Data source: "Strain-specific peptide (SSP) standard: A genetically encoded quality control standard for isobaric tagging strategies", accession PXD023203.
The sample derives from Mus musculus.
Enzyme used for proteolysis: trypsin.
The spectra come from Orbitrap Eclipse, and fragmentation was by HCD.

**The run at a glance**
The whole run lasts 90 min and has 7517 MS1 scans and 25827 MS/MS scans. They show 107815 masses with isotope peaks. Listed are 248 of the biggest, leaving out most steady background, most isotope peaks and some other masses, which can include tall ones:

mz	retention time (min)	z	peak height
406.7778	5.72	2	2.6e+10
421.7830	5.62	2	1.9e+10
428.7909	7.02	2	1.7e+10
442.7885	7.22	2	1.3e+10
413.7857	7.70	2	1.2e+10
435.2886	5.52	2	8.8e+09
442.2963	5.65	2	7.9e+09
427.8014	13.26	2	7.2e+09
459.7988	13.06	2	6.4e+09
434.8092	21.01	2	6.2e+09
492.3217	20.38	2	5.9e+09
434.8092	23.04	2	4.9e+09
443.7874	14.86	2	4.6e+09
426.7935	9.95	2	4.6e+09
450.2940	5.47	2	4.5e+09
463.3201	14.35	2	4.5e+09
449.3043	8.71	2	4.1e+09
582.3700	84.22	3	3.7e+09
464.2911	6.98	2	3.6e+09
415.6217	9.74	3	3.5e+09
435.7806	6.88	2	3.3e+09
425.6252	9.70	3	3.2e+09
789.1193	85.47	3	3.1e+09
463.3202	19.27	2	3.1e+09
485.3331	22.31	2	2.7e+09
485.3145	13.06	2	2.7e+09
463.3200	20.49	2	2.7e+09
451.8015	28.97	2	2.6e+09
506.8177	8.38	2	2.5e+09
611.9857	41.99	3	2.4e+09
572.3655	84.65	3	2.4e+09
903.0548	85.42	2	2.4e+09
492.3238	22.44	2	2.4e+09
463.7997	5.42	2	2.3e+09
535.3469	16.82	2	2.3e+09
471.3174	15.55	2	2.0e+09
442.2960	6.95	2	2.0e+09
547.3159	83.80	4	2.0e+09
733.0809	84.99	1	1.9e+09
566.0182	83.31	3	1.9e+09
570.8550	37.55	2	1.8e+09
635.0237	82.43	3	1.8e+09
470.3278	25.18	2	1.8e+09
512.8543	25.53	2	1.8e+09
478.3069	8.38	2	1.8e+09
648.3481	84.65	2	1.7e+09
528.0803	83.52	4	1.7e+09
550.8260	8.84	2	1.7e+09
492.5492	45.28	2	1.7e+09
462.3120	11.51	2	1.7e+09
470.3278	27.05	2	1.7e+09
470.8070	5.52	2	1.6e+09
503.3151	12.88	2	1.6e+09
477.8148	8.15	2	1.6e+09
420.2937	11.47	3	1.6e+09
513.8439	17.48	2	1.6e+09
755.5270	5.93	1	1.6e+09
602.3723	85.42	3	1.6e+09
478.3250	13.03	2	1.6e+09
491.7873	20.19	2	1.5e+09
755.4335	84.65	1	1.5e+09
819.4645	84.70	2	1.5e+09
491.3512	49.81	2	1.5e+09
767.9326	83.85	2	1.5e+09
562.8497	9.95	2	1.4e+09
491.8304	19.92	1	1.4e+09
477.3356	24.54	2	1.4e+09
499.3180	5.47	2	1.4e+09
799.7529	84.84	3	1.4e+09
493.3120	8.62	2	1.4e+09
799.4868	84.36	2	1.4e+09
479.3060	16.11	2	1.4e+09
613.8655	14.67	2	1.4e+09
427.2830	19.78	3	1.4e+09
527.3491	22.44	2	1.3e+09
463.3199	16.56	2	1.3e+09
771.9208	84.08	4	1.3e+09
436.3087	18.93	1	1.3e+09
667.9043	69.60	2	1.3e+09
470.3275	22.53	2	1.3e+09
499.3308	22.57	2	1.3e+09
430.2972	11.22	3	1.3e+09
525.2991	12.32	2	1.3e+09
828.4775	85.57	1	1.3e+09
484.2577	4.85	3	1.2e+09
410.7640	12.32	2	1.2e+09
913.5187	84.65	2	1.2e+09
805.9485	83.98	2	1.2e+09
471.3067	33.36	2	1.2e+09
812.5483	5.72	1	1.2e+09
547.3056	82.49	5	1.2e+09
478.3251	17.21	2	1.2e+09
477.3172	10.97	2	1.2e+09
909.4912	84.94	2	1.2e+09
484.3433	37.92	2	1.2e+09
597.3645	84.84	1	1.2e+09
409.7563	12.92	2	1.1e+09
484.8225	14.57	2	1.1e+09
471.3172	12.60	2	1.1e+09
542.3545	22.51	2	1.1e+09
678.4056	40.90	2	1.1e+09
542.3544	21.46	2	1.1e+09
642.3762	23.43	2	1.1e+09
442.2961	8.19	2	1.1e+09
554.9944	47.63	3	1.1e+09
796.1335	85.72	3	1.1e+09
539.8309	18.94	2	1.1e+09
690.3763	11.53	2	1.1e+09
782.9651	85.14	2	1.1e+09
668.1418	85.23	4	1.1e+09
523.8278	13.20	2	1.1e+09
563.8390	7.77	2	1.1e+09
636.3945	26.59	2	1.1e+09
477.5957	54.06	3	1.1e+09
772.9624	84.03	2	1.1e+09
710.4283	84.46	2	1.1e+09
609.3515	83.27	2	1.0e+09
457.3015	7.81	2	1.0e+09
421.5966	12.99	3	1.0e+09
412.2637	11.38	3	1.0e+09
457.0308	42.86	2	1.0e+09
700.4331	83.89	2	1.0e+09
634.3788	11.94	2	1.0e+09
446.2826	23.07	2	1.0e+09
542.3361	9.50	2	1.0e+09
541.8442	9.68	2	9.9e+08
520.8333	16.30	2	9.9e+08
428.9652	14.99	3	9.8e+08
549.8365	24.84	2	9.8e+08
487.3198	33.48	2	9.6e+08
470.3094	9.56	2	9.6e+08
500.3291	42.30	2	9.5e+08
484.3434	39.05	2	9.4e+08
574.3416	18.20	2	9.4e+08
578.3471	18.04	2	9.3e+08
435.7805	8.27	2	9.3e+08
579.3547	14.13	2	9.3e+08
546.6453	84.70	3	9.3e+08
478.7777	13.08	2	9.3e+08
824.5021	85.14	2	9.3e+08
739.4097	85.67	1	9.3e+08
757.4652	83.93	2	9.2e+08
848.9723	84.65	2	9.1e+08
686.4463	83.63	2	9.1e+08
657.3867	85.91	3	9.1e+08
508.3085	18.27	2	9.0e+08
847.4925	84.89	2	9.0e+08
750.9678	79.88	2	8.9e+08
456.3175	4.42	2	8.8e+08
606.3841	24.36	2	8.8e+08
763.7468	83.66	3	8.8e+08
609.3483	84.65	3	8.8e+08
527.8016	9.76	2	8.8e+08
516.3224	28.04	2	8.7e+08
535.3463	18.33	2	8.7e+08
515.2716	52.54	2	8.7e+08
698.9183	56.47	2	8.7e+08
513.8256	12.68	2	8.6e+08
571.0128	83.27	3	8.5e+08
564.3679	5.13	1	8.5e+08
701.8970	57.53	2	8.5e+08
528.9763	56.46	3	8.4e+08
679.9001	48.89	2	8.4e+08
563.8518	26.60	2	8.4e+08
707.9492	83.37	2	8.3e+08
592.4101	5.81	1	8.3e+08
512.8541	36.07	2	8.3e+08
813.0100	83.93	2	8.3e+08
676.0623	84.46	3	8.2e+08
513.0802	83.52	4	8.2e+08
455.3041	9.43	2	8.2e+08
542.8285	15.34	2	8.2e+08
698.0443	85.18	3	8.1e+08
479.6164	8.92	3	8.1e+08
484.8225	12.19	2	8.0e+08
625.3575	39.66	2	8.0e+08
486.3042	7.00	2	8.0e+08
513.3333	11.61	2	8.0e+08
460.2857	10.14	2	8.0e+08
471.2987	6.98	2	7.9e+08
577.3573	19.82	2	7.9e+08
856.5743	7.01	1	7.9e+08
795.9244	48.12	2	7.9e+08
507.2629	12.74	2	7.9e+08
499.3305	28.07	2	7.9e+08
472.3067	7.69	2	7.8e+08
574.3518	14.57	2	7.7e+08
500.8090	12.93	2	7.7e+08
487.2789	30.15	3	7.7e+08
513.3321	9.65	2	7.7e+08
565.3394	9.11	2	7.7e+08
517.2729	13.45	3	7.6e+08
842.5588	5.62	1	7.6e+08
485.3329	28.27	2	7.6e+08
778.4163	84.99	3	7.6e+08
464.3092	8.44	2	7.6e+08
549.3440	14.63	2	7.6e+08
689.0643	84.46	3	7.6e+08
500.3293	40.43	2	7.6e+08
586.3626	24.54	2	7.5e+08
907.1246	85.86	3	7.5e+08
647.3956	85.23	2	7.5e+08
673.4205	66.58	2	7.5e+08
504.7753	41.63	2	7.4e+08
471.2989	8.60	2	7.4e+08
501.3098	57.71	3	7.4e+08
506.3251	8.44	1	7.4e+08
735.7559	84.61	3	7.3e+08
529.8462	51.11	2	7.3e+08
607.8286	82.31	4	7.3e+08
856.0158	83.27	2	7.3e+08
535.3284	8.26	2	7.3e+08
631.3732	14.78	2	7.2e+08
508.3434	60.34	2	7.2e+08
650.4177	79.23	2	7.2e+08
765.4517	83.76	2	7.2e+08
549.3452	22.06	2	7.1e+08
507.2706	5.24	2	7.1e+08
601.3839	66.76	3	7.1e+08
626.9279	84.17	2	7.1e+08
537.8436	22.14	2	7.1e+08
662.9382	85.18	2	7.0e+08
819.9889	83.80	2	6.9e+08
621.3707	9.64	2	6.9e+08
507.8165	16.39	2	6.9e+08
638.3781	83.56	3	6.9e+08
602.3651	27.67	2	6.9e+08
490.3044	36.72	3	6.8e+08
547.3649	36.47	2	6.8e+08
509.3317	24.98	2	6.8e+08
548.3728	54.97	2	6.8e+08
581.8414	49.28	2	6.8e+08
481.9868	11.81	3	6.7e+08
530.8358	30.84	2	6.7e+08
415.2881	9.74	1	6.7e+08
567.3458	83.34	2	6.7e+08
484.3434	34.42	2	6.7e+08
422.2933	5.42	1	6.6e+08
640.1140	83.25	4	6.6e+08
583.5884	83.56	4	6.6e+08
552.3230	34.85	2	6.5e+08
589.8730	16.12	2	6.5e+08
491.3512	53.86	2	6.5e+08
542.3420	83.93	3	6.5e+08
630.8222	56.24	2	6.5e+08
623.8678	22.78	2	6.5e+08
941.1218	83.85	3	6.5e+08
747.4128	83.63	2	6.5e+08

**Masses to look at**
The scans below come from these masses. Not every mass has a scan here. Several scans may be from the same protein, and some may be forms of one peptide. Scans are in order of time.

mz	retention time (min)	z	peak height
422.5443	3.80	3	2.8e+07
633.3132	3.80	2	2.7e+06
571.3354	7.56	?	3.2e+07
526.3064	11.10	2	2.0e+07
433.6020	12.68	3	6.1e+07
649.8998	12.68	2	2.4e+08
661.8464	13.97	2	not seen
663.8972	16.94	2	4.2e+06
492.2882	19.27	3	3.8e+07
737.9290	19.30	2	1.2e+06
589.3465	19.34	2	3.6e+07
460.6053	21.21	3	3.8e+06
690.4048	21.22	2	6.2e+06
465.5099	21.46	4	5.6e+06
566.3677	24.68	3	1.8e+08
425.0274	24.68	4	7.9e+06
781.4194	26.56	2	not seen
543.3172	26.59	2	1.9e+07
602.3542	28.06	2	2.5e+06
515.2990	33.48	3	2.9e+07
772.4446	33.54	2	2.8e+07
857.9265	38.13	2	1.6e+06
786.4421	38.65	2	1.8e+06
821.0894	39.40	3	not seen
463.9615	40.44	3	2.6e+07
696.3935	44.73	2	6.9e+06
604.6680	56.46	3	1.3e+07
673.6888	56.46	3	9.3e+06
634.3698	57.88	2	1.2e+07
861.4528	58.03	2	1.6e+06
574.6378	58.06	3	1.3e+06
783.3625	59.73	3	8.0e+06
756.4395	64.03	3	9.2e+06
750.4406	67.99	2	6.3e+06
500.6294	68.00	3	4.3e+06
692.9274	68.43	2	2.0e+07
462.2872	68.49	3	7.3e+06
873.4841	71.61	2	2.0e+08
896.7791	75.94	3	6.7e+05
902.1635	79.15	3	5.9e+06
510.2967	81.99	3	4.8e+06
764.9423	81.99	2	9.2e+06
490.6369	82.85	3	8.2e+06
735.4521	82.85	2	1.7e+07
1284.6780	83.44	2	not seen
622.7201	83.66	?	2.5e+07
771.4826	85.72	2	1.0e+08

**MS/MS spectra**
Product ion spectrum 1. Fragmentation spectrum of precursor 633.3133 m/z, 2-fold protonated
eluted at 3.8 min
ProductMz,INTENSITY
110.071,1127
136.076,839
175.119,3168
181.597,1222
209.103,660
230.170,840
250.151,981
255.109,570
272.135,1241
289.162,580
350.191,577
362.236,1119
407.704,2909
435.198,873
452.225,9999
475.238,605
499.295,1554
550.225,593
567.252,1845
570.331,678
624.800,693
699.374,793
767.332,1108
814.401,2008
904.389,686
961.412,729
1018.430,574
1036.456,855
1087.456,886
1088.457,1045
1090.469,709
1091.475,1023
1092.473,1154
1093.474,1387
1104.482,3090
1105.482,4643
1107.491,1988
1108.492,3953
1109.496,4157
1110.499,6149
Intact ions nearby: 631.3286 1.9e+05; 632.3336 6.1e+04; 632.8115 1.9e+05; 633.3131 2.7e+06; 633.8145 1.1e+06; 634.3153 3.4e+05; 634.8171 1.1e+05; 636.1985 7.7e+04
Sequences that fit: {"[TMTpro]-GHAEDYNR": "99%"}
From: Choline dehydrogenase, mitochondrial (Chdh, Q8BJ64)
What each peak is:
110.071 → immonium H
136.076 → immonium Y
175.119 → y1+
209.103 → internal HA
272.135 → y2-NH3+
289.162 → y2+
350.191 → b4++
362.236 → b1+
407.704 → b5++
435.198 → y3-NH3+
452.225 → y3+
499.295 → b2+
550.225 → y4-NH3+
567.252 → y4+
570.331 → b3+
624.800 → precursor-NH3++
699.374 → b4+
767.332 → y6+
814.401 → b5+
904.389 → y7+

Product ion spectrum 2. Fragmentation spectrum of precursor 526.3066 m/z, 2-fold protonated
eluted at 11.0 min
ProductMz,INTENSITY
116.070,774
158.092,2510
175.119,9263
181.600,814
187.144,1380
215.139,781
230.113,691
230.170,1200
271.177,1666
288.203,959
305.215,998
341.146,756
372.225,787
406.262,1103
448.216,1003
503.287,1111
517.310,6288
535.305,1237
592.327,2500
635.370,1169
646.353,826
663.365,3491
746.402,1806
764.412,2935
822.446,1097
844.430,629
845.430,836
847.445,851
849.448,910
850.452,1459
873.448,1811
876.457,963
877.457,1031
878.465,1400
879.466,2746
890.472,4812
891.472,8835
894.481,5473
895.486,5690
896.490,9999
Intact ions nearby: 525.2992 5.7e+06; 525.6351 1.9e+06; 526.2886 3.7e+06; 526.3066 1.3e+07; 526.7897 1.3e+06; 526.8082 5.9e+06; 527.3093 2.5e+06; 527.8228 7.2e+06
Sequences that fit: {"[TMTpro]-TEGATLR": "99%"}
From: Endoribonuclease LACTB2 (Lactb2, Q99KR3)
What each peak is:
158.092 → y1-NH3+
175.119 → y1+
230.113 → internal GAT
271.177 → y2-NH3+
288.203 → y2+
305.215 → tag ion
372.225 → y3-NH3+
406.262 → b1+
517.310 → y5+
535.305 → b2+
592.327 → b3+
635.370 → a4+
646.353 → y6+
663.365 → b4+
746.402 → b5-H2O+
764.412 → b5+

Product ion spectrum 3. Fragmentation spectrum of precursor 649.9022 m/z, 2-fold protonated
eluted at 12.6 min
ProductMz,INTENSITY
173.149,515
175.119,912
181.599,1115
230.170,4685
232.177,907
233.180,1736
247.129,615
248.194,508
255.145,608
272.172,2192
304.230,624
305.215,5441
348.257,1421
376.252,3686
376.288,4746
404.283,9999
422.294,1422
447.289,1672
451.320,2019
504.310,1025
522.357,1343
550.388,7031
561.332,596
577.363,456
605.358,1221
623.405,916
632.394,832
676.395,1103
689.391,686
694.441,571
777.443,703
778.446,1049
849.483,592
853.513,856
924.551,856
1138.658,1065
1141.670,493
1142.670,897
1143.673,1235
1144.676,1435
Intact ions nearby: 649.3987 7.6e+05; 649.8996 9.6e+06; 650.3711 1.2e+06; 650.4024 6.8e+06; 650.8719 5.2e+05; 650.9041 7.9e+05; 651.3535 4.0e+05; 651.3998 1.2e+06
Sequences that fit: {"[TMTpro]-AAGTATAK[TMTpro]": "99%"}
From: Histone H1.4 (H1-4, P43274)
What each peak is:
305.215 → tag ion
348.257 → a1+
376.252 → b1+
447.289 → b2+
451.320 → y1+
504.310 → b3+
522.357 → y2+
577.363 → a4+
605.358 → b4+
623.405 → y3+
676.395 → b5+
694.441 → y4+
777.443 → b6+

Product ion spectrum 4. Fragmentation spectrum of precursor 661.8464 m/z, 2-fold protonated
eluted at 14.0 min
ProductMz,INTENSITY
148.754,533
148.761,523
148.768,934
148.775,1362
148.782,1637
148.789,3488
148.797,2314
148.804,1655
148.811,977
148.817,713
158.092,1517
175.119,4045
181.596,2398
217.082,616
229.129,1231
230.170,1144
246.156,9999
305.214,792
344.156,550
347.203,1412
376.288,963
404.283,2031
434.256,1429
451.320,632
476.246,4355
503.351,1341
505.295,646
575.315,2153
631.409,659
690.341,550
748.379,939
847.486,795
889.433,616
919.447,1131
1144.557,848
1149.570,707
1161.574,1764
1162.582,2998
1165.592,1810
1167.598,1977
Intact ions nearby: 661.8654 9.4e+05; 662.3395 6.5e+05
Sequences that fit: {"[TMTpro]-EAQDTLDAR": "99%"}
From: Peroxisomal ATPase PEX1 (Pex1, Q5BL07)
What each peak is:
158.092 → y1-NH3+
175.119 → y1+
229.129 → y2-NH3+
246.156 → y2+
305.214 → tag ion
344.156 → y3-NH3+
434.256 → b1+
505.295 → b2+
575.315 → y5+
690.341 → y6+
748.379 → b4+
889.433 → y8+

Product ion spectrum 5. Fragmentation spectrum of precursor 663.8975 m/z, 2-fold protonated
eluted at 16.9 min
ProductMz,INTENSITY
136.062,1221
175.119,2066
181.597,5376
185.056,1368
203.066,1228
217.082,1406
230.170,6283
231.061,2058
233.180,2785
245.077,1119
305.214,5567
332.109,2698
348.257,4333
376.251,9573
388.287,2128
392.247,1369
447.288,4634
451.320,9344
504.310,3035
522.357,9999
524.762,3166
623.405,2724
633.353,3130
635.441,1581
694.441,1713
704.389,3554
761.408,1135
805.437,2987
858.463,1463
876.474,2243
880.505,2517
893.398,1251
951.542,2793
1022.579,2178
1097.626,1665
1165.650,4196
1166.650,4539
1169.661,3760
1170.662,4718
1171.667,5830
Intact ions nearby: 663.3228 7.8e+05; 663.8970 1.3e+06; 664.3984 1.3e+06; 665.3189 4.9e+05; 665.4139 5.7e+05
Compared with scan 3, this peptide measures about 27.99 Da heavier. Recurring here: that scan's b1+, b2+, b3+, y1+, y2+, y3+ and y4+. Moved by the same mass: scan 3's b4+ to 633.353, b5+ to 704.389, b6+ to 805.437.
Sequences that fit: {"[TMTpro]-AAGT[Formyl]ATAK[TMTpro]": "90%"}
From: Histone H1.4 (H1-4, P43274)
What each peak is:
305.214 → tag ion
348.257 → a1+
376.251 → b1+
447.288 → b2+
451.320 → y1+
504.310 → b3+
522.357 → y2+
623.405 → y3+
633.353 → b4+
694.441 → y4+
704.389 → b5+
805.437 → b6+
858.463 → b7-H2O+
876.474 → b7+
880.505 → y6+
951.542 → y7+

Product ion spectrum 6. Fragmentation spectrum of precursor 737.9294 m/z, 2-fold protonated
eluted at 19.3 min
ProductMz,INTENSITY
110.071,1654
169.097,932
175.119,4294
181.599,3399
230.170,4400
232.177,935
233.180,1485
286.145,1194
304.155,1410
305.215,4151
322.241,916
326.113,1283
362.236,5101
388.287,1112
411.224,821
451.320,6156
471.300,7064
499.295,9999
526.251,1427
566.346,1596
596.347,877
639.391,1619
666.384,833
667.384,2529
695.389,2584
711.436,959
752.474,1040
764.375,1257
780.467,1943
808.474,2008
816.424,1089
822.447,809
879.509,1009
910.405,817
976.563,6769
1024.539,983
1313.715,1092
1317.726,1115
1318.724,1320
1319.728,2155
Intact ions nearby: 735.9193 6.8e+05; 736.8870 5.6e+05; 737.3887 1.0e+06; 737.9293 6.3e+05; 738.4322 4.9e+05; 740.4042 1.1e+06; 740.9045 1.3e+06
Sequences that fit: {"[TMTpro]-GHPALEDK[TMTpro]": "99%"}
From: Choline dehydrogenase, mitochondrial (Chdh, Q8BJ64)
What each peak is:
110.071 → immonium H
169.097 → internal PA
305.215 → tag ion
362.236 → b1+
411.224 → internal PALE
451.320 → y1+
471.300 → a2+
499.295 → b2+
526.251 → internal PALED
566.346 → y2+
596.347 → b3+
639.391 → a4+
667.384 → b4+
695.389 → y3+
752.474 → a5+
780.467 → b5+
808.474 → y4+
879.509 → y5+
976.563 → y6+
1024.539 → b7+

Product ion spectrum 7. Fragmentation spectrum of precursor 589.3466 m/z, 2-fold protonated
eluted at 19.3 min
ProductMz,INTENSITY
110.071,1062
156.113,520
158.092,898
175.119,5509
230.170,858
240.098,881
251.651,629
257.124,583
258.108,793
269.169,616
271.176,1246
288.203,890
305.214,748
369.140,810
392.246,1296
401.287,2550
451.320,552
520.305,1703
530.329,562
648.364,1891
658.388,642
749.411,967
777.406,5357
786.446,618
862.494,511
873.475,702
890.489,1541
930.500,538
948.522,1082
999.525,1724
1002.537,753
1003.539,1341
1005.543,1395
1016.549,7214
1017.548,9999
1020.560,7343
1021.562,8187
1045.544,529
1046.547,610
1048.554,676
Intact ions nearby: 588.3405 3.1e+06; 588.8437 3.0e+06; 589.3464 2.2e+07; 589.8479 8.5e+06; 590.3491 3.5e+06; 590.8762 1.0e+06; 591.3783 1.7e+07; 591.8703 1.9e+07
Sequences that fit: {"[TMTpro]-SQQEILR": "99%"}
From: Protein ERGIC-53 (Lman1, Q9D0F3)
What each peak is:
158.092 → y1-NH3+
175.119 → y1+
271.176 → y2-NH3+
288.203 → y2+
305.214 → tag ion
392.246 → b1+
401.287 → y3+
520.305 → b2+
530.329 → y4+
648.364 → b3+
658.388 → y5+
749.411 → a4+
777.406 → b4+
786.446 → y6+
862.494 → a5+
890.489 → b5+

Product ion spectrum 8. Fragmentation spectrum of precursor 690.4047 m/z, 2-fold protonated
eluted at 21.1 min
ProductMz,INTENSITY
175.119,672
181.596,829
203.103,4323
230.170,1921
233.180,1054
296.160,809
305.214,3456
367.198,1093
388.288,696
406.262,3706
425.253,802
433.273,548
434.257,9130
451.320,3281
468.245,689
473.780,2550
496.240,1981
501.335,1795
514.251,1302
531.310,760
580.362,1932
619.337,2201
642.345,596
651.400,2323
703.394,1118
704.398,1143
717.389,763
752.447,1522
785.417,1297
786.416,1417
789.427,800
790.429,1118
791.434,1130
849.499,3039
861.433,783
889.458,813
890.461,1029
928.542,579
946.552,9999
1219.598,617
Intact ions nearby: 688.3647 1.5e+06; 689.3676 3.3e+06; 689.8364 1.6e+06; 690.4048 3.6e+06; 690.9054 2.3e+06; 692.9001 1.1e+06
Sequences that fit: {"[TMTpro]-EPPTAEK[TMTpro]": "99%"}
From: Protein ERGIC-53 (Lman1, Q9D0F3)
What each peak is:
296.160 → internal PPT
305.214 → tag ion
367.198 → internal PPTA
406.262 → a1+
425.253 → y5++
434.257 → b1+
451.320 → y1+
473.780 → y6++
496.240 → internal PPTAE
531.310 → b2+
580.362 → y2+
651.400 → y3+
752.447 → y4+
849.499 → y5+
928.542 → y6-H2O+
946.552 → y6+

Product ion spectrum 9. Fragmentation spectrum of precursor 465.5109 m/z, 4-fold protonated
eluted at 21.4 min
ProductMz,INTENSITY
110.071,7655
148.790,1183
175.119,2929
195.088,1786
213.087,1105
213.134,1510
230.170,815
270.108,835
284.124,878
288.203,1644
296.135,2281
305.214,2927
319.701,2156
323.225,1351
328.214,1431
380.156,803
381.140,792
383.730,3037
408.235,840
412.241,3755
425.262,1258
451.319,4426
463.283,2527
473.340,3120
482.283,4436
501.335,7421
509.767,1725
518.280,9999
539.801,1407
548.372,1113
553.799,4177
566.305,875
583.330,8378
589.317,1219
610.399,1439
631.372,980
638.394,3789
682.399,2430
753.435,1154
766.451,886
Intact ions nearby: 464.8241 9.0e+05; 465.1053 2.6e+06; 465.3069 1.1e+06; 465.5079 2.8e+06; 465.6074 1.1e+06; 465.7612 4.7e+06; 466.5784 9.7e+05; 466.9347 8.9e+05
Sequences that fit: {"[TMTpro]-PVHQGPDAAVTGHIR": "99%"}
From: Coatomer subunit beta (Copb1, Q9JIF7)
What each peak is:
110.071 → immonium H
175.119 → y1+
195.088 → internal GH
213.087 → internal PD
213.134 → y3++
270.108 → internal GPD
284.124 → internal PDA
288.203 → y2+
296.135 → internal TGH
305.214 → tag ion
319.701 → b3++
383.730 → b4++
408.235 → y3-NH3+
412.241 → b5++
425.262 → y3+
473.340 → a2+
482.283 → y4+
501.335 → b2+
509.767 → b7-NH3++
518.280 → b7++
553.799 → b8++
566.305 → y5-NH3+
583.330 → y5+
589.317 → b9++
610.399 → a3+
638.394 → b3+
682.399 → y6+
753.435 → y7+
766.451 → b4+

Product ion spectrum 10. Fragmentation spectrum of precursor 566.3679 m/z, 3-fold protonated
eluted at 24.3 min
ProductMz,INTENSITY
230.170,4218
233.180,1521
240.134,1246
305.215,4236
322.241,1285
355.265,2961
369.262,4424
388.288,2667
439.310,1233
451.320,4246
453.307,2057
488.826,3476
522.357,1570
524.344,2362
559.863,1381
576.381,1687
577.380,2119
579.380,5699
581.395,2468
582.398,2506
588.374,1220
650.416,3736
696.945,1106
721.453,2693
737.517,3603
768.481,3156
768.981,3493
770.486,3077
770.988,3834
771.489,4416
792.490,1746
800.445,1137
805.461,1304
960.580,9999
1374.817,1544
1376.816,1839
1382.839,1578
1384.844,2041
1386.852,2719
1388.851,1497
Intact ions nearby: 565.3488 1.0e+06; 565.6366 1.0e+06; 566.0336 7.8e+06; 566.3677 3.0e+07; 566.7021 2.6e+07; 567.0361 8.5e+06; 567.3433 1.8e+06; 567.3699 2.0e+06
Sequences that fit: {"[TMTpro]-K[TMTpro]PAAAAGAK[TMTpro]": "99%"}
From: Histone H1.4 (H1-4, P43274) (or a close relative)
What each peak is:
240.134 → internal PAA
305.215 → tag ion
369.262 → b1++
451.320 → y1+
453.307 → b3++
488.826 → b4++
522.357 → y2+
524.344 → b5++
559.863 → b6++
579.380 → y3+
588.374 → b7++
650.416 → y4+
721.453 → y5+
737.517 → b1+
792.490 → y6+
960.580 → y8+

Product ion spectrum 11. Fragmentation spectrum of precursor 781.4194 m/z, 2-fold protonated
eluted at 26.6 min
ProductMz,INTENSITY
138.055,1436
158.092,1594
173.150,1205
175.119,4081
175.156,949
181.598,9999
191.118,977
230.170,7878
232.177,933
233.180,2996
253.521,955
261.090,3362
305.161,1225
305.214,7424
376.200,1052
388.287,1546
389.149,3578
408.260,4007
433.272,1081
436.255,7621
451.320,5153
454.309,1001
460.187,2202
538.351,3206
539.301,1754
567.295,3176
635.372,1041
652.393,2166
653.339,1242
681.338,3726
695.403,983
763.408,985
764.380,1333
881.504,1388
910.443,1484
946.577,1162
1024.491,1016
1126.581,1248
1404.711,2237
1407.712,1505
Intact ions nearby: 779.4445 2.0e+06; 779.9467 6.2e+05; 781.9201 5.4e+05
Sequences that fit: {"[TMTpro]-MMNTQNSK[TMTpro]": "99%"}
From: Cytochrome P450 3A25 (Cyp3a25, O09158)
What each peak is:
305.214 → tag ion
408.260 → a1+
436.255 → b1+
451.320 → y1+
538.351 → y2+
539.301 → a2+
567.295 → b2+
635.372 → y3-NH3+
652.393 → y3+
653.339 → a3+
681.338 → b3+
764.380 → b4-H2O+
881.504 → y5+
910.443 → b5+
1024.491 → b6+
1126.581 → y7+

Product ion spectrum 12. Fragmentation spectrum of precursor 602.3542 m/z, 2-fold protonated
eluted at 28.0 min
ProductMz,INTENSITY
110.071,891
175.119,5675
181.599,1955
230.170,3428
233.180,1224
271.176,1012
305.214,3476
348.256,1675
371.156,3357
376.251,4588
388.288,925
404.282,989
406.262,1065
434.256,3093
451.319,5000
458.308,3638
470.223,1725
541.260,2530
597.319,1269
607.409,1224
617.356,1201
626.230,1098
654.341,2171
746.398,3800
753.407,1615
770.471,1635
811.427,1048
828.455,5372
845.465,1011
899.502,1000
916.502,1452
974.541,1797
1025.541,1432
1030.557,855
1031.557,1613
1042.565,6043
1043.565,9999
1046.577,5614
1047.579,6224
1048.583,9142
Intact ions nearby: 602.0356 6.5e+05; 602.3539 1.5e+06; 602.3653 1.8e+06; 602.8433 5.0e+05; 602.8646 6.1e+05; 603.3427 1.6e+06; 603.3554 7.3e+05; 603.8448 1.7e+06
Sequences that fit: {"[TMTpro]-APSGEVAIR": "99%"}
From: Copine-3 (Cpne3, Q8BT60)
What each peak is:
175.119 → y1+
271.176 → y2-NH3+
305.214 → tag ion
348.256 → a1+
371.156 → internal PSGE
376.251 → b1+
458.308 → y4+
470.223 → internal PSGEV
541.260 → internal PSGEVA
617.356 → b4+
746.398 → b5+
811.427 → y8-NH3+
828.455 → y8+
845.465 → b6+
916.502 → b7+

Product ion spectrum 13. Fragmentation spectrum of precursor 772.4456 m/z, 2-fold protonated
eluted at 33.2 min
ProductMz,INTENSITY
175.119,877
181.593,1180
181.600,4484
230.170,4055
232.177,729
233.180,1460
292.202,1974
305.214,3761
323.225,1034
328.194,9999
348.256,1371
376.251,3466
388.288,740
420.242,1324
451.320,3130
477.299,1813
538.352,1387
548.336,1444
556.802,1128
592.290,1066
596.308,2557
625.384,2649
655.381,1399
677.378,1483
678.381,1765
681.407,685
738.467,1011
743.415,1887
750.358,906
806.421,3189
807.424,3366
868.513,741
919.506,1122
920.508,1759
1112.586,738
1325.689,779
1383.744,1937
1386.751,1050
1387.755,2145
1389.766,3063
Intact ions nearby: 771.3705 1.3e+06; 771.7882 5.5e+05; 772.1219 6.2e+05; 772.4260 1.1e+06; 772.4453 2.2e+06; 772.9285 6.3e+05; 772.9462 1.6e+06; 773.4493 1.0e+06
Sequences that fit: {"[TMTpro]-ATAEEISSK[TMTpro]": "99%"}
From: 2,4-dienoyl-CoA reductase [(3E)-enoyl-CoA-producing], mitochondrial (Decr1, Q9CQ62)
What each peak is:
305.214 → tag ion
348.256 → a1+
376.251 → b1+
451.320 → y1+
477.299 → b2+
538.352 → y2+
548.336 → b3+
625.384 → y3+
677.378 → b4+
738.467 → y4+
806.421 → b5+
919.506 → b6+

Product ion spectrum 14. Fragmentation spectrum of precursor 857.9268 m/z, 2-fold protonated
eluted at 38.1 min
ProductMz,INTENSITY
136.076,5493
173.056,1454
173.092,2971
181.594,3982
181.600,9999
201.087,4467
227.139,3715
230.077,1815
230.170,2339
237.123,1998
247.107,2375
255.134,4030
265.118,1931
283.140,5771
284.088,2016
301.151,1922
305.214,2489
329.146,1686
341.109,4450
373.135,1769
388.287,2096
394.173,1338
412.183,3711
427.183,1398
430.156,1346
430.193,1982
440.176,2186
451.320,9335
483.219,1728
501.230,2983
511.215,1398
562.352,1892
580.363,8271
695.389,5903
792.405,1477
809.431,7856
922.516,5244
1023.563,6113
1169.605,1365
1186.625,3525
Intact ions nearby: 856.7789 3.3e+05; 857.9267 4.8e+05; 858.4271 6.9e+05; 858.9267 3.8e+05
Sequences that fit: {"AEGDGVYTLNDEK[TMTpro]": "99%"}
From: Haptoglobin (Hp, Q61646)
What each peak is:
136.076 → immonium Y
173.056 → internal GD
173.092 → a2+
201.087 → b2+
230.077 → internal ND
237.123 → internal YT-CO
247.107 → internal YT-H2O
265.118 → internal YT
305.214 → tag ion
329.146 → internal GDGV
373.135 → b4+
430.156 → b5+
451.320 → y1+
511.215 → b6-H2O+
562.352 → y2-H2O+
580.363 → y2+
695.389 → y3+
792.405 → y4-NH3+
809.431 → y4+
922.516 → y5+
1023.563 → y6+
1169.605 → y7-NH3+
1186.625 → y7+

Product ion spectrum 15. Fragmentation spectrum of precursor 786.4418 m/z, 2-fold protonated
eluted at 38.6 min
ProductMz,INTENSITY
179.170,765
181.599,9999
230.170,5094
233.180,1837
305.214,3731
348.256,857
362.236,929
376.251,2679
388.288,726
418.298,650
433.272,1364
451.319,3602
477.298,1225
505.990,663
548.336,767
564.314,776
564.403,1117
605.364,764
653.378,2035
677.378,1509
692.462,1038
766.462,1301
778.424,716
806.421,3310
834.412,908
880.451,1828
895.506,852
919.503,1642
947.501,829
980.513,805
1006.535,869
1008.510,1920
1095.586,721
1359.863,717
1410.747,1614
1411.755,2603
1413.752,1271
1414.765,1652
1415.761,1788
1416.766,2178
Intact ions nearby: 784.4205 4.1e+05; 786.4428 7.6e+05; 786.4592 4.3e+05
Against scan 13, the neutral mass is about 27.99 Da heavier. Recurring here: scan 13's b1+, b2+, b3+, b4+, b5+, b6+ and y1+. Moved by the same mass: that scan's y3+ to 653.378, y4+ to 766.462.
Sequences that fit: {"[TMTpro]-ATAEEISS[Formyl]K[TMTpro]": "55%", "[TMTpro]-ATAEEIS[Formyl]SK[TMTpro]": "35%"}
From: 2,4-dienoyl-CoA reductase [(3E)-enoyl-CoA-producing], mitochondrial (Decr1, Q9CQ62)
What each peak is for the leading candidate:
305.214 → tag ion
348.256 → a1+
376.251 → b1+
451.319 → y1+
477.298 → b2+
548.336 → b3+
653.378 → y3+
677.378 → b4+
766.462 → y4+
778.424 → a5+
806.421 → b5+
895.506 → y5+
919.503 → b6+
1006.535 → b7+
1095.586 → y7+

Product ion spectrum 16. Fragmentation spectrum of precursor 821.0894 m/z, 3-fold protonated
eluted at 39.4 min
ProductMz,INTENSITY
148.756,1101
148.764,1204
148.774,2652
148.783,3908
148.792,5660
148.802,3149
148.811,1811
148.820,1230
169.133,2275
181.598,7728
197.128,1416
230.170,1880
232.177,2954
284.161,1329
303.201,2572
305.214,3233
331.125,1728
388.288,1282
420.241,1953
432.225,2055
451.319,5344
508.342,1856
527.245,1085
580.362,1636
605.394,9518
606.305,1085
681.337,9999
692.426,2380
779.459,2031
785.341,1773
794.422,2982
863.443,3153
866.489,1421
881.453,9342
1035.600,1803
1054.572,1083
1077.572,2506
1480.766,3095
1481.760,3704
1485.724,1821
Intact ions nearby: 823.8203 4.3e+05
Sequences that fit: {"[TMTpro]-SSSDISPVSNESTSSSPGK[TMTpro]": "99%"}
From: Peroxisomal membrane protein PEX14 (Pex14, Q9R0A0)
What each peak is:
169.133 → internal PV-CO
197.128 → internal PV
284.161 → internal SPV
303.201 → y3++
305.214 → tag ion
331.125 → internal SNE
451.319 → y1+
508.342 → y2+
527.245 → internal PVSNE
605.394 → y3+
681.337 → b4+
692.426 → y4+
779.459 → y5+
794.422 → b5+
863.443 → b6-H2O+
866.489 → y6+
881.453 → b6+
1054.572 → y8+
1077.572 → b8+

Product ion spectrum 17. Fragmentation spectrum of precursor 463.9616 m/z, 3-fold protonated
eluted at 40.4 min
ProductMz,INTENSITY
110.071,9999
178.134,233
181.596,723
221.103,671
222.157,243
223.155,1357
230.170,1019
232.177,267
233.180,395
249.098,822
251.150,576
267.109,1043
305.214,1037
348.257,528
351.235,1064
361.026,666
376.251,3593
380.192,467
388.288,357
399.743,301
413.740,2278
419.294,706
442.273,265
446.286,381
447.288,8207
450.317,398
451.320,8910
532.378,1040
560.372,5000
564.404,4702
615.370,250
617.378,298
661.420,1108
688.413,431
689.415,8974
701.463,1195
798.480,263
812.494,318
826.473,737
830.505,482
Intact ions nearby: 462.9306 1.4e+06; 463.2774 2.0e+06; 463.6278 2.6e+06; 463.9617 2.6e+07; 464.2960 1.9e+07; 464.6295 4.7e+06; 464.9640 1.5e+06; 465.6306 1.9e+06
Sequences that fit: {"[TMTpro]-AAIEHIK[TMTpro]": "99%"}
From: Apolipoprotein C-I (Apoc1, P34928)
What each peak is:
110.071 → immonium H
223.155 → internal HI-CO
249.098 → internal EH-H2O
251.150 → internal HI
267.109 → internal EH
305.214 → tag ion
348.257 → a1+
351.235 → y3++
376.251 → b1+
380.192 → internal IEH
413.740 → b5++
419.294 → a2+
447.288 → b2+
451.320 → y1+
532.378 → a3+
560.372 → b3+
564.404 → y2+
661.420 → a4+
689.415 → b4+
701.463 → y3+
798.480 → a5+
812.494 → y4-H2O+
826.473 → b5+
830.505 → y4+

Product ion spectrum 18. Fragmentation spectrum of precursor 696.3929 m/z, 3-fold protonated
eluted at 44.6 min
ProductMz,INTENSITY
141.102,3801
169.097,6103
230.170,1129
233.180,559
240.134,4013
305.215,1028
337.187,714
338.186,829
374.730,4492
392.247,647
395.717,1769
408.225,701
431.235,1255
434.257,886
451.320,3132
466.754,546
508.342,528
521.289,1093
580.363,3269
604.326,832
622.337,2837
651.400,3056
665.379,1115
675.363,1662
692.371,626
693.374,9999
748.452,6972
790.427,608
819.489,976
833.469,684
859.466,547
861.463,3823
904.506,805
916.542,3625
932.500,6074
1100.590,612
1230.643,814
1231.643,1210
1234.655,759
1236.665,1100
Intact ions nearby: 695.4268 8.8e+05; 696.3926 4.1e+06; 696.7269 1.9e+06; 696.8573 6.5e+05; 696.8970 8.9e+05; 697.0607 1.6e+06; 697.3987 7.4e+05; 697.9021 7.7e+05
Sequences that fit: {"[TMTpro]-SETAPAAPAAPAPAEK[TMTpro]": "99%"}
From: Histone H1.4 (H1-4, P43274)
What each peak is:
141.102 → internal AP-CO
169.097 → internal AP
240.134 → internal APA
305.215 → tag ion
337.187 → internal PAAP
374.730 → y4++
392.247 → b1+
408.225 → internal PAAPA
451.320 → y1+
521.289 → b2+
580.363 → y2+
604.326 → b3-H2O+
622.337 → b3+
651.400 → y3+
665.379 → a4+
675.363 → b4-H2O+
693.374 → b4+
748.452 → y4+
790.427 → b5+
819.489 → y5+
833.469 → a6+
861.463 → b6+
904.506 → a7+
916.542 → y6+
932.500 → b7+
1100.590 → b9+

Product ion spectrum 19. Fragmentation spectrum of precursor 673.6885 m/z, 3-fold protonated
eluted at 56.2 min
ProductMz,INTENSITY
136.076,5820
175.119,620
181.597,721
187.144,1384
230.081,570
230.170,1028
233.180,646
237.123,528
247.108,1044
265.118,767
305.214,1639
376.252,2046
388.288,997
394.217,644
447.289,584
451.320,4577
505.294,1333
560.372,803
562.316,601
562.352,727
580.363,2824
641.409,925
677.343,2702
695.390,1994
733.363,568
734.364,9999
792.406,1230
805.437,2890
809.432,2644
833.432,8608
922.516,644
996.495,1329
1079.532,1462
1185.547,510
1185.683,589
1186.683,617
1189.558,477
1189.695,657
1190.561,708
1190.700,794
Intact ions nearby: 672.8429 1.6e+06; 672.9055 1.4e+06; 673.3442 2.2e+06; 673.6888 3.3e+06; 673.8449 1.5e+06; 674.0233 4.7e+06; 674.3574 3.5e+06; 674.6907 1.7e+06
Compared with scan 14, the neutral mass is about 304.20 Da heavier. Shared peaks include that scan's y1+, y2+, y3+, y4+ and y5+. Shifted by that mass: scan 14's b2+ to 505.294, b4+ to 677.343, b5+ to 734.364.
Sequences that fit: {"[TMTpro]-AEGDGVYTLNDEK[TMTpro]": "99%"}
From: Haptoglobin (Hp, Q61646)
What each peak is:
136.076 → immonium Y
237.123 → internal YT-CO
247.108 → internal YT-H2O
265.118 → internal YT
305.214 → tag ion
376.252 → b1+
451.320 → y1+
505.294 → b2+
562.316 → b3+
562.352 → y2-H2O+
580.363 → y2+
677.343 → b4+
695.390 → y3+
734.364 → b5+
792.406 → y4-NH3+
805.437 → a6+
809.432 → y4+
833.432 → b6+
922.516 → y5+
996.495 → b7+
1079.532 → b8-H2O+

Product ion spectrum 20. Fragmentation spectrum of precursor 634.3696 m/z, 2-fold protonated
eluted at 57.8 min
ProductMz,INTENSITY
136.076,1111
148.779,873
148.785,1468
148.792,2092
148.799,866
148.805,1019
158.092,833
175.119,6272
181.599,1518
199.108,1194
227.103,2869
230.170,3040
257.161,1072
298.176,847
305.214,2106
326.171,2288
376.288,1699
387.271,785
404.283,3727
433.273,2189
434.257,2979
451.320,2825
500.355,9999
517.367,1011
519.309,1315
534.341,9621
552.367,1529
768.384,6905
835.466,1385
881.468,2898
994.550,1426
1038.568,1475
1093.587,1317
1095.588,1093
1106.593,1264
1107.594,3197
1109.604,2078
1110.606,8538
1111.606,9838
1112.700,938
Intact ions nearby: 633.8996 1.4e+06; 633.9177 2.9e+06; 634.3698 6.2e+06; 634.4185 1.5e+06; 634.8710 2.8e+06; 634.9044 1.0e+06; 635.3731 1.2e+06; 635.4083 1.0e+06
Sequences that fit: {"[TMTpro]-QYGDILVR": "99%"}
From: Cytochrome P450 3A25 (Cyp3a25, O09158)
What each peak is:
136.076 → immonium Y
158.092 → y1-NH3+
175.119 → y1+
257.161 → y2-NH3+
305.214 → tag ion
387.271 → y3+
433.273 → b1+
500.355 → y4+
768.384 → b4+
835.466 → y7+
881.468 → b5+
994.550 → b6+

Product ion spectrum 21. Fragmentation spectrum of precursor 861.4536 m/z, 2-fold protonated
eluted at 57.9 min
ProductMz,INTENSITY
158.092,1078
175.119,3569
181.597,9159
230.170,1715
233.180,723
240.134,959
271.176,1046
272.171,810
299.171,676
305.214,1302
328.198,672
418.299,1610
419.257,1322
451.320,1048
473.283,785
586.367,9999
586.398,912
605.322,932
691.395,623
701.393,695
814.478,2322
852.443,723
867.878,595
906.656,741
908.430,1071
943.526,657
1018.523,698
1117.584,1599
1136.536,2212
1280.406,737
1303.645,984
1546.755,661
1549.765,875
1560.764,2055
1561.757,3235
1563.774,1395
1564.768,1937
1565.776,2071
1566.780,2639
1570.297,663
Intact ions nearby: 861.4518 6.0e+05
Sequences that fit: {"[TMTpro]-NGESSELDLQGIR": "99%"}
From: Protein canopy homolog 2 (Cnpy2, Q9QXT0)
What each peak is:
158.092 → y1-NH3+
175.119 → y1+
271.176 → y2-NH3+
299.171 → internal LQG
305.214 → tag ion
328.198 → y3-NH3+
419.257 → b1+
473.283 → y4+
586.367 → y5+
605.322 → b3+
701.393 → y6+
814.478 → y7+
852.443 → precursor-H2O++
908.430 → b6+
943.526 → y8+
1117.584 → y10+
1136.536 → b8+
1303.645 → y12+

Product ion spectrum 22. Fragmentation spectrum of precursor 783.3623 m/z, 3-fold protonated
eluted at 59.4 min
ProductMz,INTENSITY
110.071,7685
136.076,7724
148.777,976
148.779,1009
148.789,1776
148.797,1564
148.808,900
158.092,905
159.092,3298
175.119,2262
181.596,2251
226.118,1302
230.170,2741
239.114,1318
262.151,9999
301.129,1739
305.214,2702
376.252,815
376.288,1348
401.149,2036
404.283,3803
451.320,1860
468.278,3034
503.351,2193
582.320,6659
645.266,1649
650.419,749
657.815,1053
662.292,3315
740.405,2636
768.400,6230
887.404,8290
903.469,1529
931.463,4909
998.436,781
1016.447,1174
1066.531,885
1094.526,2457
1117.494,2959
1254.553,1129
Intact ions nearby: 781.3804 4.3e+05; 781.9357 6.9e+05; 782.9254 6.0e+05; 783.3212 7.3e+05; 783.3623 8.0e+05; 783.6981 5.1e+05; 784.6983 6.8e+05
Sequences that fit: {"[TMTpro]-YNWYYHTEPQPGMDSR": "99%"}
From: Choline dehydrogenase, mitochondrial (Chdh, Q8BJ64)
What each peak is:
110.071 → immonium H
136.076 → immonium Y
158.092 → y1-NH3+
159.092 → immonium W
175.119 → y1+
226.118 → internal PQ
239.114 → internal HT
262.151 → y2+
301.129 → internal NW
305.214 → tag ion
401.149 → internal PGMD
468.278 → b1+
582.320 → b2+
645.266 → y6-NH3+
657.815 → b7-H2O++
662.292 → y6+
740.405 → a3+
768.400 → b3+
887.404 → y8+
903.469 → a4+
931.463 → b4+
998.436 → y9-H2O+
1016.447 → y9+
1066.531 → a5+
1094.526 → b5+
1117.494 → y10+
1254.553 → y11+

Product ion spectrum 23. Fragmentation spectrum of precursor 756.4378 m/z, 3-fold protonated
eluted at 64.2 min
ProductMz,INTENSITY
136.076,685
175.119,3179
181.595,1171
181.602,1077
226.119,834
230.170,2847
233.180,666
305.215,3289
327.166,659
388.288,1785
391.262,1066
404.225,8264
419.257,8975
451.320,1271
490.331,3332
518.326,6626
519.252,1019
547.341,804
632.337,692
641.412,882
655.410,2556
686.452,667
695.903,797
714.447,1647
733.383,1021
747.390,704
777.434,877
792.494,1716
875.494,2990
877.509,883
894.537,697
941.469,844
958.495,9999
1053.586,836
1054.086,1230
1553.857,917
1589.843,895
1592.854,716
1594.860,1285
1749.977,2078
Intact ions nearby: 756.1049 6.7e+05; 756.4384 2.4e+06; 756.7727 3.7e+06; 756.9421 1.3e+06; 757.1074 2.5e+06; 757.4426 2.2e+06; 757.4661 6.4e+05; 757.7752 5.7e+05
Sequences that fit: {"[TMTpro]-NVPVYK[TMTpro]PQTLDTQR": "99%"}
From: Choline dehydrogenase, mitochondrial (Chdh, Q8BJ64)
What each peak is:
136.076 → immonium Y
175.119 → y1+
226.119 → internal PQ
305.215 → tag ion
327.166 → internal PQT
391.262 → a1+
404.225 → y3+
419.257 → b1+
490.331 → a2+
518.326 → b2+
519.252 → y4+
632.337 → y5+
655.410 → b6++
686.452 → a4+
695.903 → y9++
714.447 → b4+
733.383 → y6+
777.434 → y10++
792.494 → internal PVYK[TMTpro]
875.494 → y12++
877.509 → b5+
941.469 → y8-NH3+
958.495 → y8+
1553.857 → y10+
1749.977 → y12+

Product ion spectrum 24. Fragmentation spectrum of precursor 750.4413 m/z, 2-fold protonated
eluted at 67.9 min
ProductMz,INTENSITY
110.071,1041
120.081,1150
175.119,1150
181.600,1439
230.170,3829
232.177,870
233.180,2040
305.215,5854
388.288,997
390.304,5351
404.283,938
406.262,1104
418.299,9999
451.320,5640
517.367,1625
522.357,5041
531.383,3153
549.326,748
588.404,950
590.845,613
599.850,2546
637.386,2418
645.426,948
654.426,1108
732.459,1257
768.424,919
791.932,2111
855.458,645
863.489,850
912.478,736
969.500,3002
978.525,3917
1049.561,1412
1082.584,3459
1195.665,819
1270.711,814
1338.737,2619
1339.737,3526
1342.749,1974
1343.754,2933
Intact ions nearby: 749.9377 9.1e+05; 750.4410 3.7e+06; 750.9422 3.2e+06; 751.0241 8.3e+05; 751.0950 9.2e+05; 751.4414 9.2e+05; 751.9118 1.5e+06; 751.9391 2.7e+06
Sequences that fit: {"[TMTpro]-IIGGSMDAK[TMTpro]": "99%"}
From: Haptoglobin (Hp, Q61646)
What each peak is:
305.215 → tag ion
390.304 → a1+
418.299 → b1+
451.320 → y1+
522.357 → y2+
531.383 → b2+
588.404 → b3+
637.386 → y3+
645.426 → b4+
732.459 → b5+
768.424 → y4+
855.458 → y5+
912.478 → y6+
969.500 → y7+
978.525 → b7+
1049.561 → b8+
1082.584 → y8+

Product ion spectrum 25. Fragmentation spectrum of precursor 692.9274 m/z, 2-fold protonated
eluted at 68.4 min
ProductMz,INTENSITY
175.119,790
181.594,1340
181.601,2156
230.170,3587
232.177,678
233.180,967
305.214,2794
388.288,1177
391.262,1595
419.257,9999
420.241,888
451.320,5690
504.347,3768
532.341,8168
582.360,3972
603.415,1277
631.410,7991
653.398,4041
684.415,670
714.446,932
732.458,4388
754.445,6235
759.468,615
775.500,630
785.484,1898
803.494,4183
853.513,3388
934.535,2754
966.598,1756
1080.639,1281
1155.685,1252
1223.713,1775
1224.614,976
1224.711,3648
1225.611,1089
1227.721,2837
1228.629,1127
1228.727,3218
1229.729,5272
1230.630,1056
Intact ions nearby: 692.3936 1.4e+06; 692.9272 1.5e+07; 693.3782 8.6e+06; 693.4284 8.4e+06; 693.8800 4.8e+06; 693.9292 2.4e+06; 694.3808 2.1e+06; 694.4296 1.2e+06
Sequences that fit: {"[TMTpro]-NIVTAMK[TMTpro]": "99%"}
From: Flavin reductase (NADPH) (Blvrb, Q923D2)
What each peak is:
305.214 → tag ion
391.262 → a1+
419.257 → b1+
451.320 → y1+
504.347 → a2+
532.341 → b2+
582.360 → y2+
603.415 → a3+
631.410 → b3+
653.398 → y3+
684.415 → precursor-NH3++
714.446 → b4-H2O+
732.458 → b4+
754.445 → y4+
775.500 → a5+
785.484 → b5-H2O+
803.494 → b5+
853.513 → y5+
934.535 → b6+
966.598 → y6+

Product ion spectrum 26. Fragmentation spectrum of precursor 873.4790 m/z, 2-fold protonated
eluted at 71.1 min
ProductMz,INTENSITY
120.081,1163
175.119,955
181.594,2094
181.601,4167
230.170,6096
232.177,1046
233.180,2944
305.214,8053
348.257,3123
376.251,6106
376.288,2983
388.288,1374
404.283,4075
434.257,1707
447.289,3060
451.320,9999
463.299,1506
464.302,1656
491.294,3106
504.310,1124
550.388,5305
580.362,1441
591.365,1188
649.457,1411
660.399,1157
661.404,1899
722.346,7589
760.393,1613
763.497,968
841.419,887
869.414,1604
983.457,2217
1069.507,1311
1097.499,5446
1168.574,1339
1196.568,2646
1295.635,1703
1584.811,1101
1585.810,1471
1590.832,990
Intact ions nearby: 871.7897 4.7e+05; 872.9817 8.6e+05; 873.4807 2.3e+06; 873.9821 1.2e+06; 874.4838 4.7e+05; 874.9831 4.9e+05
Sequences that fit: no peptide assigned

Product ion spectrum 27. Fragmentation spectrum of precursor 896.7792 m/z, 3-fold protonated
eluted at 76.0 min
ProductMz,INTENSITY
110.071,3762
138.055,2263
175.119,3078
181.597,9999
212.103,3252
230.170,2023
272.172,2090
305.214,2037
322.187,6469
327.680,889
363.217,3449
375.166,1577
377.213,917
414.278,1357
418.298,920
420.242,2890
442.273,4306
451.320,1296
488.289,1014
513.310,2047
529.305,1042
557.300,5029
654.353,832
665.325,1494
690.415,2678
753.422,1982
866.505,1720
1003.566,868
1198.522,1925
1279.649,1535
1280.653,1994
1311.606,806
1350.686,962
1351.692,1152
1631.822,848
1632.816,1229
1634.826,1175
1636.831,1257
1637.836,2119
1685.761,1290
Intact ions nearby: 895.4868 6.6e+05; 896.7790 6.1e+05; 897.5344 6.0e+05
Sequences that fit: {"[TMTpro]-DHPVIHPNYLSTETDVEDFR": "99%"}
From: Choline dehydrogenase, mitochondrial (Chdh, Q8BJ64)
What each peak is:
110.071 → immonium H
175.119 → y1+
305.214 → tag ion
322.187 → y2+
327.680 → b3++
375.166 → internal PNY
377.213 → b4++
420.242 → b1+
529.305 → a2+
557.300 → b2+
654.353 → b3+
665.325 → y5+
753.422 → b4+
866.505 → b5+
1003.566 → b6+
1198.522 → y10+
1311.606 → y11+
1685.761 → y14+

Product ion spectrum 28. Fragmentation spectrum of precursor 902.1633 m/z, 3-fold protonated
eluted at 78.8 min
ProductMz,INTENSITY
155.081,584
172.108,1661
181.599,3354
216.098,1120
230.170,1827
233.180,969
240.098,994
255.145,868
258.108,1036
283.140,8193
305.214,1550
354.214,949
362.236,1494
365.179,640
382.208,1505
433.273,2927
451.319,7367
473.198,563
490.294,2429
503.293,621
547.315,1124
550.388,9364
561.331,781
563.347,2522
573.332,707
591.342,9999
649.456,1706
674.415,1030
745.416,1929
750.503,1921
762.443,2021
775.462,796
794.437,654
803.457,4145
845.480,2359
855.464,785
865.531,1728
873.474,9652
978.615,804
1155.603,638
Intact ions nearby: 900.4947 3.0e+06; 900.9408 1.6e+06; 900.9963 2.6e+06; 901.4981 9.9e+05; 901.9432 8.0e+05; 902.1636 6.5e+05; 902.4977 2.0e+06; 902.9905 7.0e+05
Sequences that fit: {"[TMTpro]-GAGTPGQPGQVSQQELDTVVK[TMTpro]": "99%"}
From: Protein ERGIC-53 (Lman1, Q9D0F3)
What each peak is:
155.081 → internal PG
216.098 → internal SQ
240.098 → internal QE-H2O
258.108 → internal QE
283.140 → internal PGQ
305.214 → tag ion
362.236 → b1+
382.208 → internal PGQV
433.273 → b2+
451.319 → y1+
473.198 → internal SQQE
490.294 → b3+
550.388 → y2+
563.347 → a4+
573.332 → b4-H2O+
591.342 → b4+
649.456 → y3+
745.416 → b6+
750.503 → y4+
845.480 → a7+
855.464 → b7-H2O+
865.531 → y5+
873.474 → b7+
978.615 → y6+
1155.603 → b10+

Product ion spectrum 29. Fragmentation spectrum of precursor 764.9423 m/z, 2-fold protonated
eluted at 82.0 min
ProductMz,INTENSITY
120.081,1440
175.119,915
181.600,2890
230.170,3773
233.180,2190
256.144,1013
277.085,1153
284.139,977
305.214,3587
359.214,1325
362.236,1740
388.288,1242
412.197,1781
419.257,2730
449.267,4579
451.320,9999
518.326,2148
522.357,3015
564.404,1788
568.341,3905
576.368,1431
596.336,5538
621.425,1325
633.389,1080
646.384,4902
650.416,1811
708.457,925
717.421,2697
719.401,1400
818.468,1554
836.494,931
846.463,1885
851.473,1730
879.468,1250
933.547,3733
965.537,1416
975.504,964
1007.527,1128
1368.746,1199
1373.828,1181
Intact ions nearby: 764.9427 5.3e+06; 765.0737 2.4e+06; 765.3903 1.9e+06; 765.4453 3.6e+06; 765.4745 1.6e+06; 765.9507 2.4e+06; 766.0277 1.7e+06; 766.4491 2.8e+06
Sequences that fit: {"[TMTpro]-GSFPWQAK[TMTpro]": "99%"}
From: Haptoglobin (Hp, Q61646)
What each peak is:
120.081 → immonium F
256.144 → internal PW-CO
284.139 → internal PW
305.214 → tag ion
362.236 → b1+
412.197 → internal PWQ
449.267 → b2+
451.320 → y1+
522.357 → y2+
568.341 → a3+
596.336 → b3+
633.389 → y3-NH3+
650.416 → y3+
836.494 → y4+
851.473 → a5+
879.468 → b5+
933.547 → y5+
1007.527 → b6+
Probable second peptide in the scan: [TMTpro]-NVQAEEM[Oxidation]VEFSSGLK[TMTpro], 3+, precursor 764.74. Ions: b2+ 518.326, y2+ 564.404, y3+ 621.425, b3+ 646.384, y4+ 708.457, b4+ 717.421, b5+ 846.463, b6+ 975.504

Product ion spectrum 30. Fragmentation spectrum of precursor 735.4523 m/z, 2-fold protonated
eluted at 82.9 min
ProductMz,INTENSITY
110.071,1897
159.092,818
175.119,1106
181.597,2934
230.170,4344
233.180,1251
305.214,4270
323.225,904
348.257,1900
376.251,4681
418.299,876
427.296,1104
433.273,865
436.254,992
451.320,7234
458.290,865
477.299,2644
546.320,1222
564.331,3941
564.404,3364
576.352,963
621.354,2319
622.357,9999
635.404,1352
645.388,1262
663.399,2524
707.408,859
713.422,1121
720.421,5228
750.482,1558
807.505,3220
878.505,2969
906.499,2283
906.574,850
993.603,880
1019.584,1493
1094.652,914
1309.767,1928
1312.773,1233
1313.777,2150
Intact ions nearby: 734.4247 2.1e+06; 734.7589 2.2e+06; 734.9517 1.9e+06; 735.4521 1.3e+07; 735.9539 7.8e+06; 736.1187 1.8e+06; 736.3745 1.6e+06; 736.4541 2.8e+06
Sequences that fit: {"[TMTpro]-ATSVGWLK[TMTpro]": "99%"}
From: Choline dehydrogenase, mitochondrial (Chdh, Q8BJ64)
What each peak is:
159.092 → immonium W
305.214 → tag ion
348.257 → a1+
376.251 → b1+
451.320 → y1+
477.299 → b2+
546.320 → b3-H2O+
564.331 → b3+
564.404 → y2+
635.404 → a4+
645.388 → b4-H2O+
663.399 → b4+
720.421 → b5+
750.482 → y3+
807.505 → y4+
878.505 → a6+
906.499 → b6+
906.574 → y5+
993.603 → y6+
1019.584 → b7+
1094.652 → y7+

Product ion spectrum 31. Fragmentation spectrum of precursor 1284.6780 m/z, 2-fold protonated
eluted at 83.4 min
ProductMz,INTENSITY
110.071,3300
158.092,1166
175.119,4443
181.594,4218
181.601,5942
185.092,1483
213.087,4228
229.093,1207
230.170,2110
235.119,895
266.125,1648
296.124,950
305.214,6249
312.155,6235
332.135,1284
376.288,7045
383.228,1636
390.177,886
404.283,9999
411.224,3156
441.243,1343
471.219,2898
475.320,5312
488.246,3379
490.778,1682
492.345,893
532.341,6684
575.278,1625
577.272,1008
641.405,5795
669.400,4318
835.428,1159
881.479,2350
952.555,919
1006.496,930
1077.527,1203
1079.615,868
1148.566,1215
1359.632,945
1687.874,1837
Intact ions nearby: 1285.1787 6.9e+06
Sequences that fit: {"[TMTpro]-VAGHPDVVINNAAGNFISPSER": "99%"}
From: 2,4-dienoyl-CoA reductase [(3E)-enoyl-CoA-producing], mitochondrial (Decr1, Q9CQ62)
What each peak is:
110.071 → immonium H
158.092 → y1-NH3+
175.119 → y1+
185.092 → internal SP
213.087 → internal PD
229.093 → internal NN
235.119 → internal HP
266.125 → internal AGH
305.214 → tag ion
312.155 → internal PDV
376.288 → a1+
390.177 → internal AGNF
404.283 → b1+
411.224 → internal PDVV
441.243 → internal VINN
471.219 → y4-NH3+
475.320 → b2+
488.246 → y4+
532.341 → b3+
575.278 → y5+
641.405 → a4+
669.400 → b4+
835.428 → y7+
881.479 → b6+
1006.496 → y9+
1077.527 → y10+
1079.615 → b8+
1148.566 → y11+
1359.632 → y13-NH3+
1687.874 → y16+

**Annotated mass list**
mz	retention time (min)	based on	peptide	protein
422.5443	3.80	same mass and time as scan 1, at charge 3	[TMTpro]-GHAEDYNR	Chdh
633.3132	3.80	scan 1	[TMTpro]-GHAEDYNR	Chdh
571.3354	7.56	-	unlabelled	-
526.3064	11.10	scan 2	[TMTpro]-TEGATLR	Lactb2
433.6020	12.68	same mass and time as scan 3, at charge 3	[TMTpro]-AAGTATAK[TMTpro]	H1-4
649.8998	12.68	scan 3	[TMTpro]-AAGTATAK[TMTpro]	H1-4
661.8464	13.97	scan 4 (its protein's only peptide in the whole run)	[TMTpro]-EAQDTLDAR	Pex1 (rests on one peptide)
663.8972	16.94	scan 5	[TMTpro]-AAGT[Formyl]ATAK[TMTpro]	H1-4
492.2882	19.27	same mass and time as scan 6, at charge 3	[TMTpro]-GHPALEDK[TMTpro]	Chdh
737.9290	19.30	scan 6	[TMTpro]-GHPALEDK[TMTpro]	Chdh
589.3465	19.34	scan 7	[TMTpro]-SQQEILR	Lman1
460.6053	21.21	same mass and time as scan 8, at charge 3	[TMTpro]-EPPTAEK[TMTpro]	Lman1
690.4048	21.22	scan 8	[TMTpro]-EPPTAEK[TMTpro]	Lman1
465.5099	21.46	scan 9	[TMTpro]-PVHQGPDAAVTGHIR	Copb1
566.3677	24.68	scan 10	[TMTpro]-K[TMTpro]PAAAAGAK[TMTpro]	H1-4 (or a close relative)
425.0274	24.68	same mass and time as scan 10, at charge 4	[TMTpro]-K[TMTpro]PAAAAGAK[TMTpro]	H1-4 (or a close relative)
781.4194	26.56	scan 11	[TMTpro]-MMNTQNSK[TMTpro]	Cyp3a25
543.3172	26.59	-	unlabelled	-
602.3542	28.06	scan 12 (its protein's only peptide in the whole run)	[TMTpro]-APSGEVAIR	Cpne3 (rests on one peptide)
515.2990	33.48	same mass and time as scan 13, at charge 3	[TMTpro]-ATAEEISSK[TMTpro]	Decr1
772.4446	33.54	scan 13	[TMTpro]-ATAEEISSK[TMTpro]	Decr1
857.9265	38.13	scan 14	AEGDGVYTLNDEK[TMTpro]	Hp
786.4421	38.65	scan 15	[TMTpro]-ATAEEISS[Formyl]K[TMTpro] (site uncertain)	Decr1
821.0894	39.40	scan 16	[TMTpro]-SSSDISPVSNESTSSSPGK[TMTpro]	Pex14
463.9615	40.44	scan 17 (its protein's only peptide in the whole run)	[TMTpro]-AAIEHIK[TMTpro]	Apoc1 (rests on one peptide)
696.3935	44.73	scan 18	[TMTpro]-SETAPAAPAAPAPAEK[TMTpro]	H1-4
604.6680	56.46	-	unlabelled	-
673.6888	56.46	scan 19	[TMTpro]-AEGDGVYTLNDEK[TMTpro]	Hp
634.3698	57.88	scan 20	[TMTpro]-QYGDILVR	Cyp3a25
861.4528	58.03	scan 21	[TMTpro]-NGESSELDLQGIR	Cnpy2
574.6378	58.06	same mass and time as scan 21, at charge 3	[TMTpro]-NGESSELDLQGIR	Cnpy2
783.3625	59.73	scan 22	[TMTpro]-YNWYYHTEPQPGMDSR	Chdh
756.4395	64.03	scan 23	[TMTpro]-NVPVYK[TMTpro]PQTLDTQR	Chdh
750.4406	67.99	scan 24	[TMTpro]-IIGGSMDAK[TMTpro]	Hp
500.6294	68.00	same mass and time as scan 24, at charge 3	[TMTpro]-IIGGSMDAK[TMTpro]	Hp
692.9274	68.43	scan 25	[TMTpro]-NIVTAMK[TMTpro]	Blvrb
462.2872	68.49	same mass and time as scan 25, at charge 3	[TMTpro]-NIVTAMK[TMTpro]	Blvrb
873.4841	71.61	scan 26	unlabelled	-
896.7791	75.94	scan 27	[TMTpro]-DHPVIHPNYLSTETDVEDFR	Chdh
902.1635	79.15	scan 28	[TMTpro]-GAGTPGQPGQVSQQELDTVVK[TMTpro]	Lman1
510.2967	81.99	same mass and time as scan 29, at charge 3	[TMTpro]-GSFPWQAK[TMTpro]	Hp
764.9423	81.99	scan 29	[TMTpro]-GSFPWQAK[TMTpro]	Hp
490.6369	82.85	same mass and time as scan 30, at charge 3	[TMTpro]-ATSVGWLK[TMTpro]	Chdh
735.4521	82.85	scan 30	[TMTpro]-ATSVGWLK[TMTpro]	Chdh
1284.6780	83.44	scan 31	[TMTpro]-VAGHPDVVINNAAGNFISPSER	Decr1
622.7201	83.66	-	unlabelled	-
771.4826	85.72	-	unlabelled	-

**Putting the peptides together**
- Scans 1, 6, 22, 23, 27 and 30: 6 peptides of Choline dehydrogenase, mitochondrial (Chdh, Q8BJ64). These scans cover residues 105-120, 144-151, 431-438, 446-465 and 575-596 of its 596 residues.
- Scans 3, 5, 10 and 18: 3 peptides of Histone H1.4 (H1-4, P43274). These scans cover residues 2-17, 141-148 and 160-168 of its 219 residues. 1 of the peptides could also come from a close relative.
- Scans 7, 8 and 28: 3 peptides of Protein ERGIC-53 (Lman1, Q9D0F3). These scans cover residues 281-287 and 382-409 of its 517 residues.
- Scans 11 and 20: 2 peptides of Cytochrome P450 3A25 (Cyp3a25, O09158). These scans cover residues 151-158 and 275-282 of its 503 residues.
- Scans 13, 15 and 31: 2 peptides of 2,4-dienoyl-CoA reductase [(3E)-enoyl-CoA-producing], mitochondrial (Decr1, Q9CQ62). These scans cover residues 98-106 and 134-155 of its 335 residues.
- Scans 14, 19, 24 and 29: 3 peptides of Haptoglobin (Hp, Q61646). These scans cover residues 60-72 and 103-119 of its 347 residues.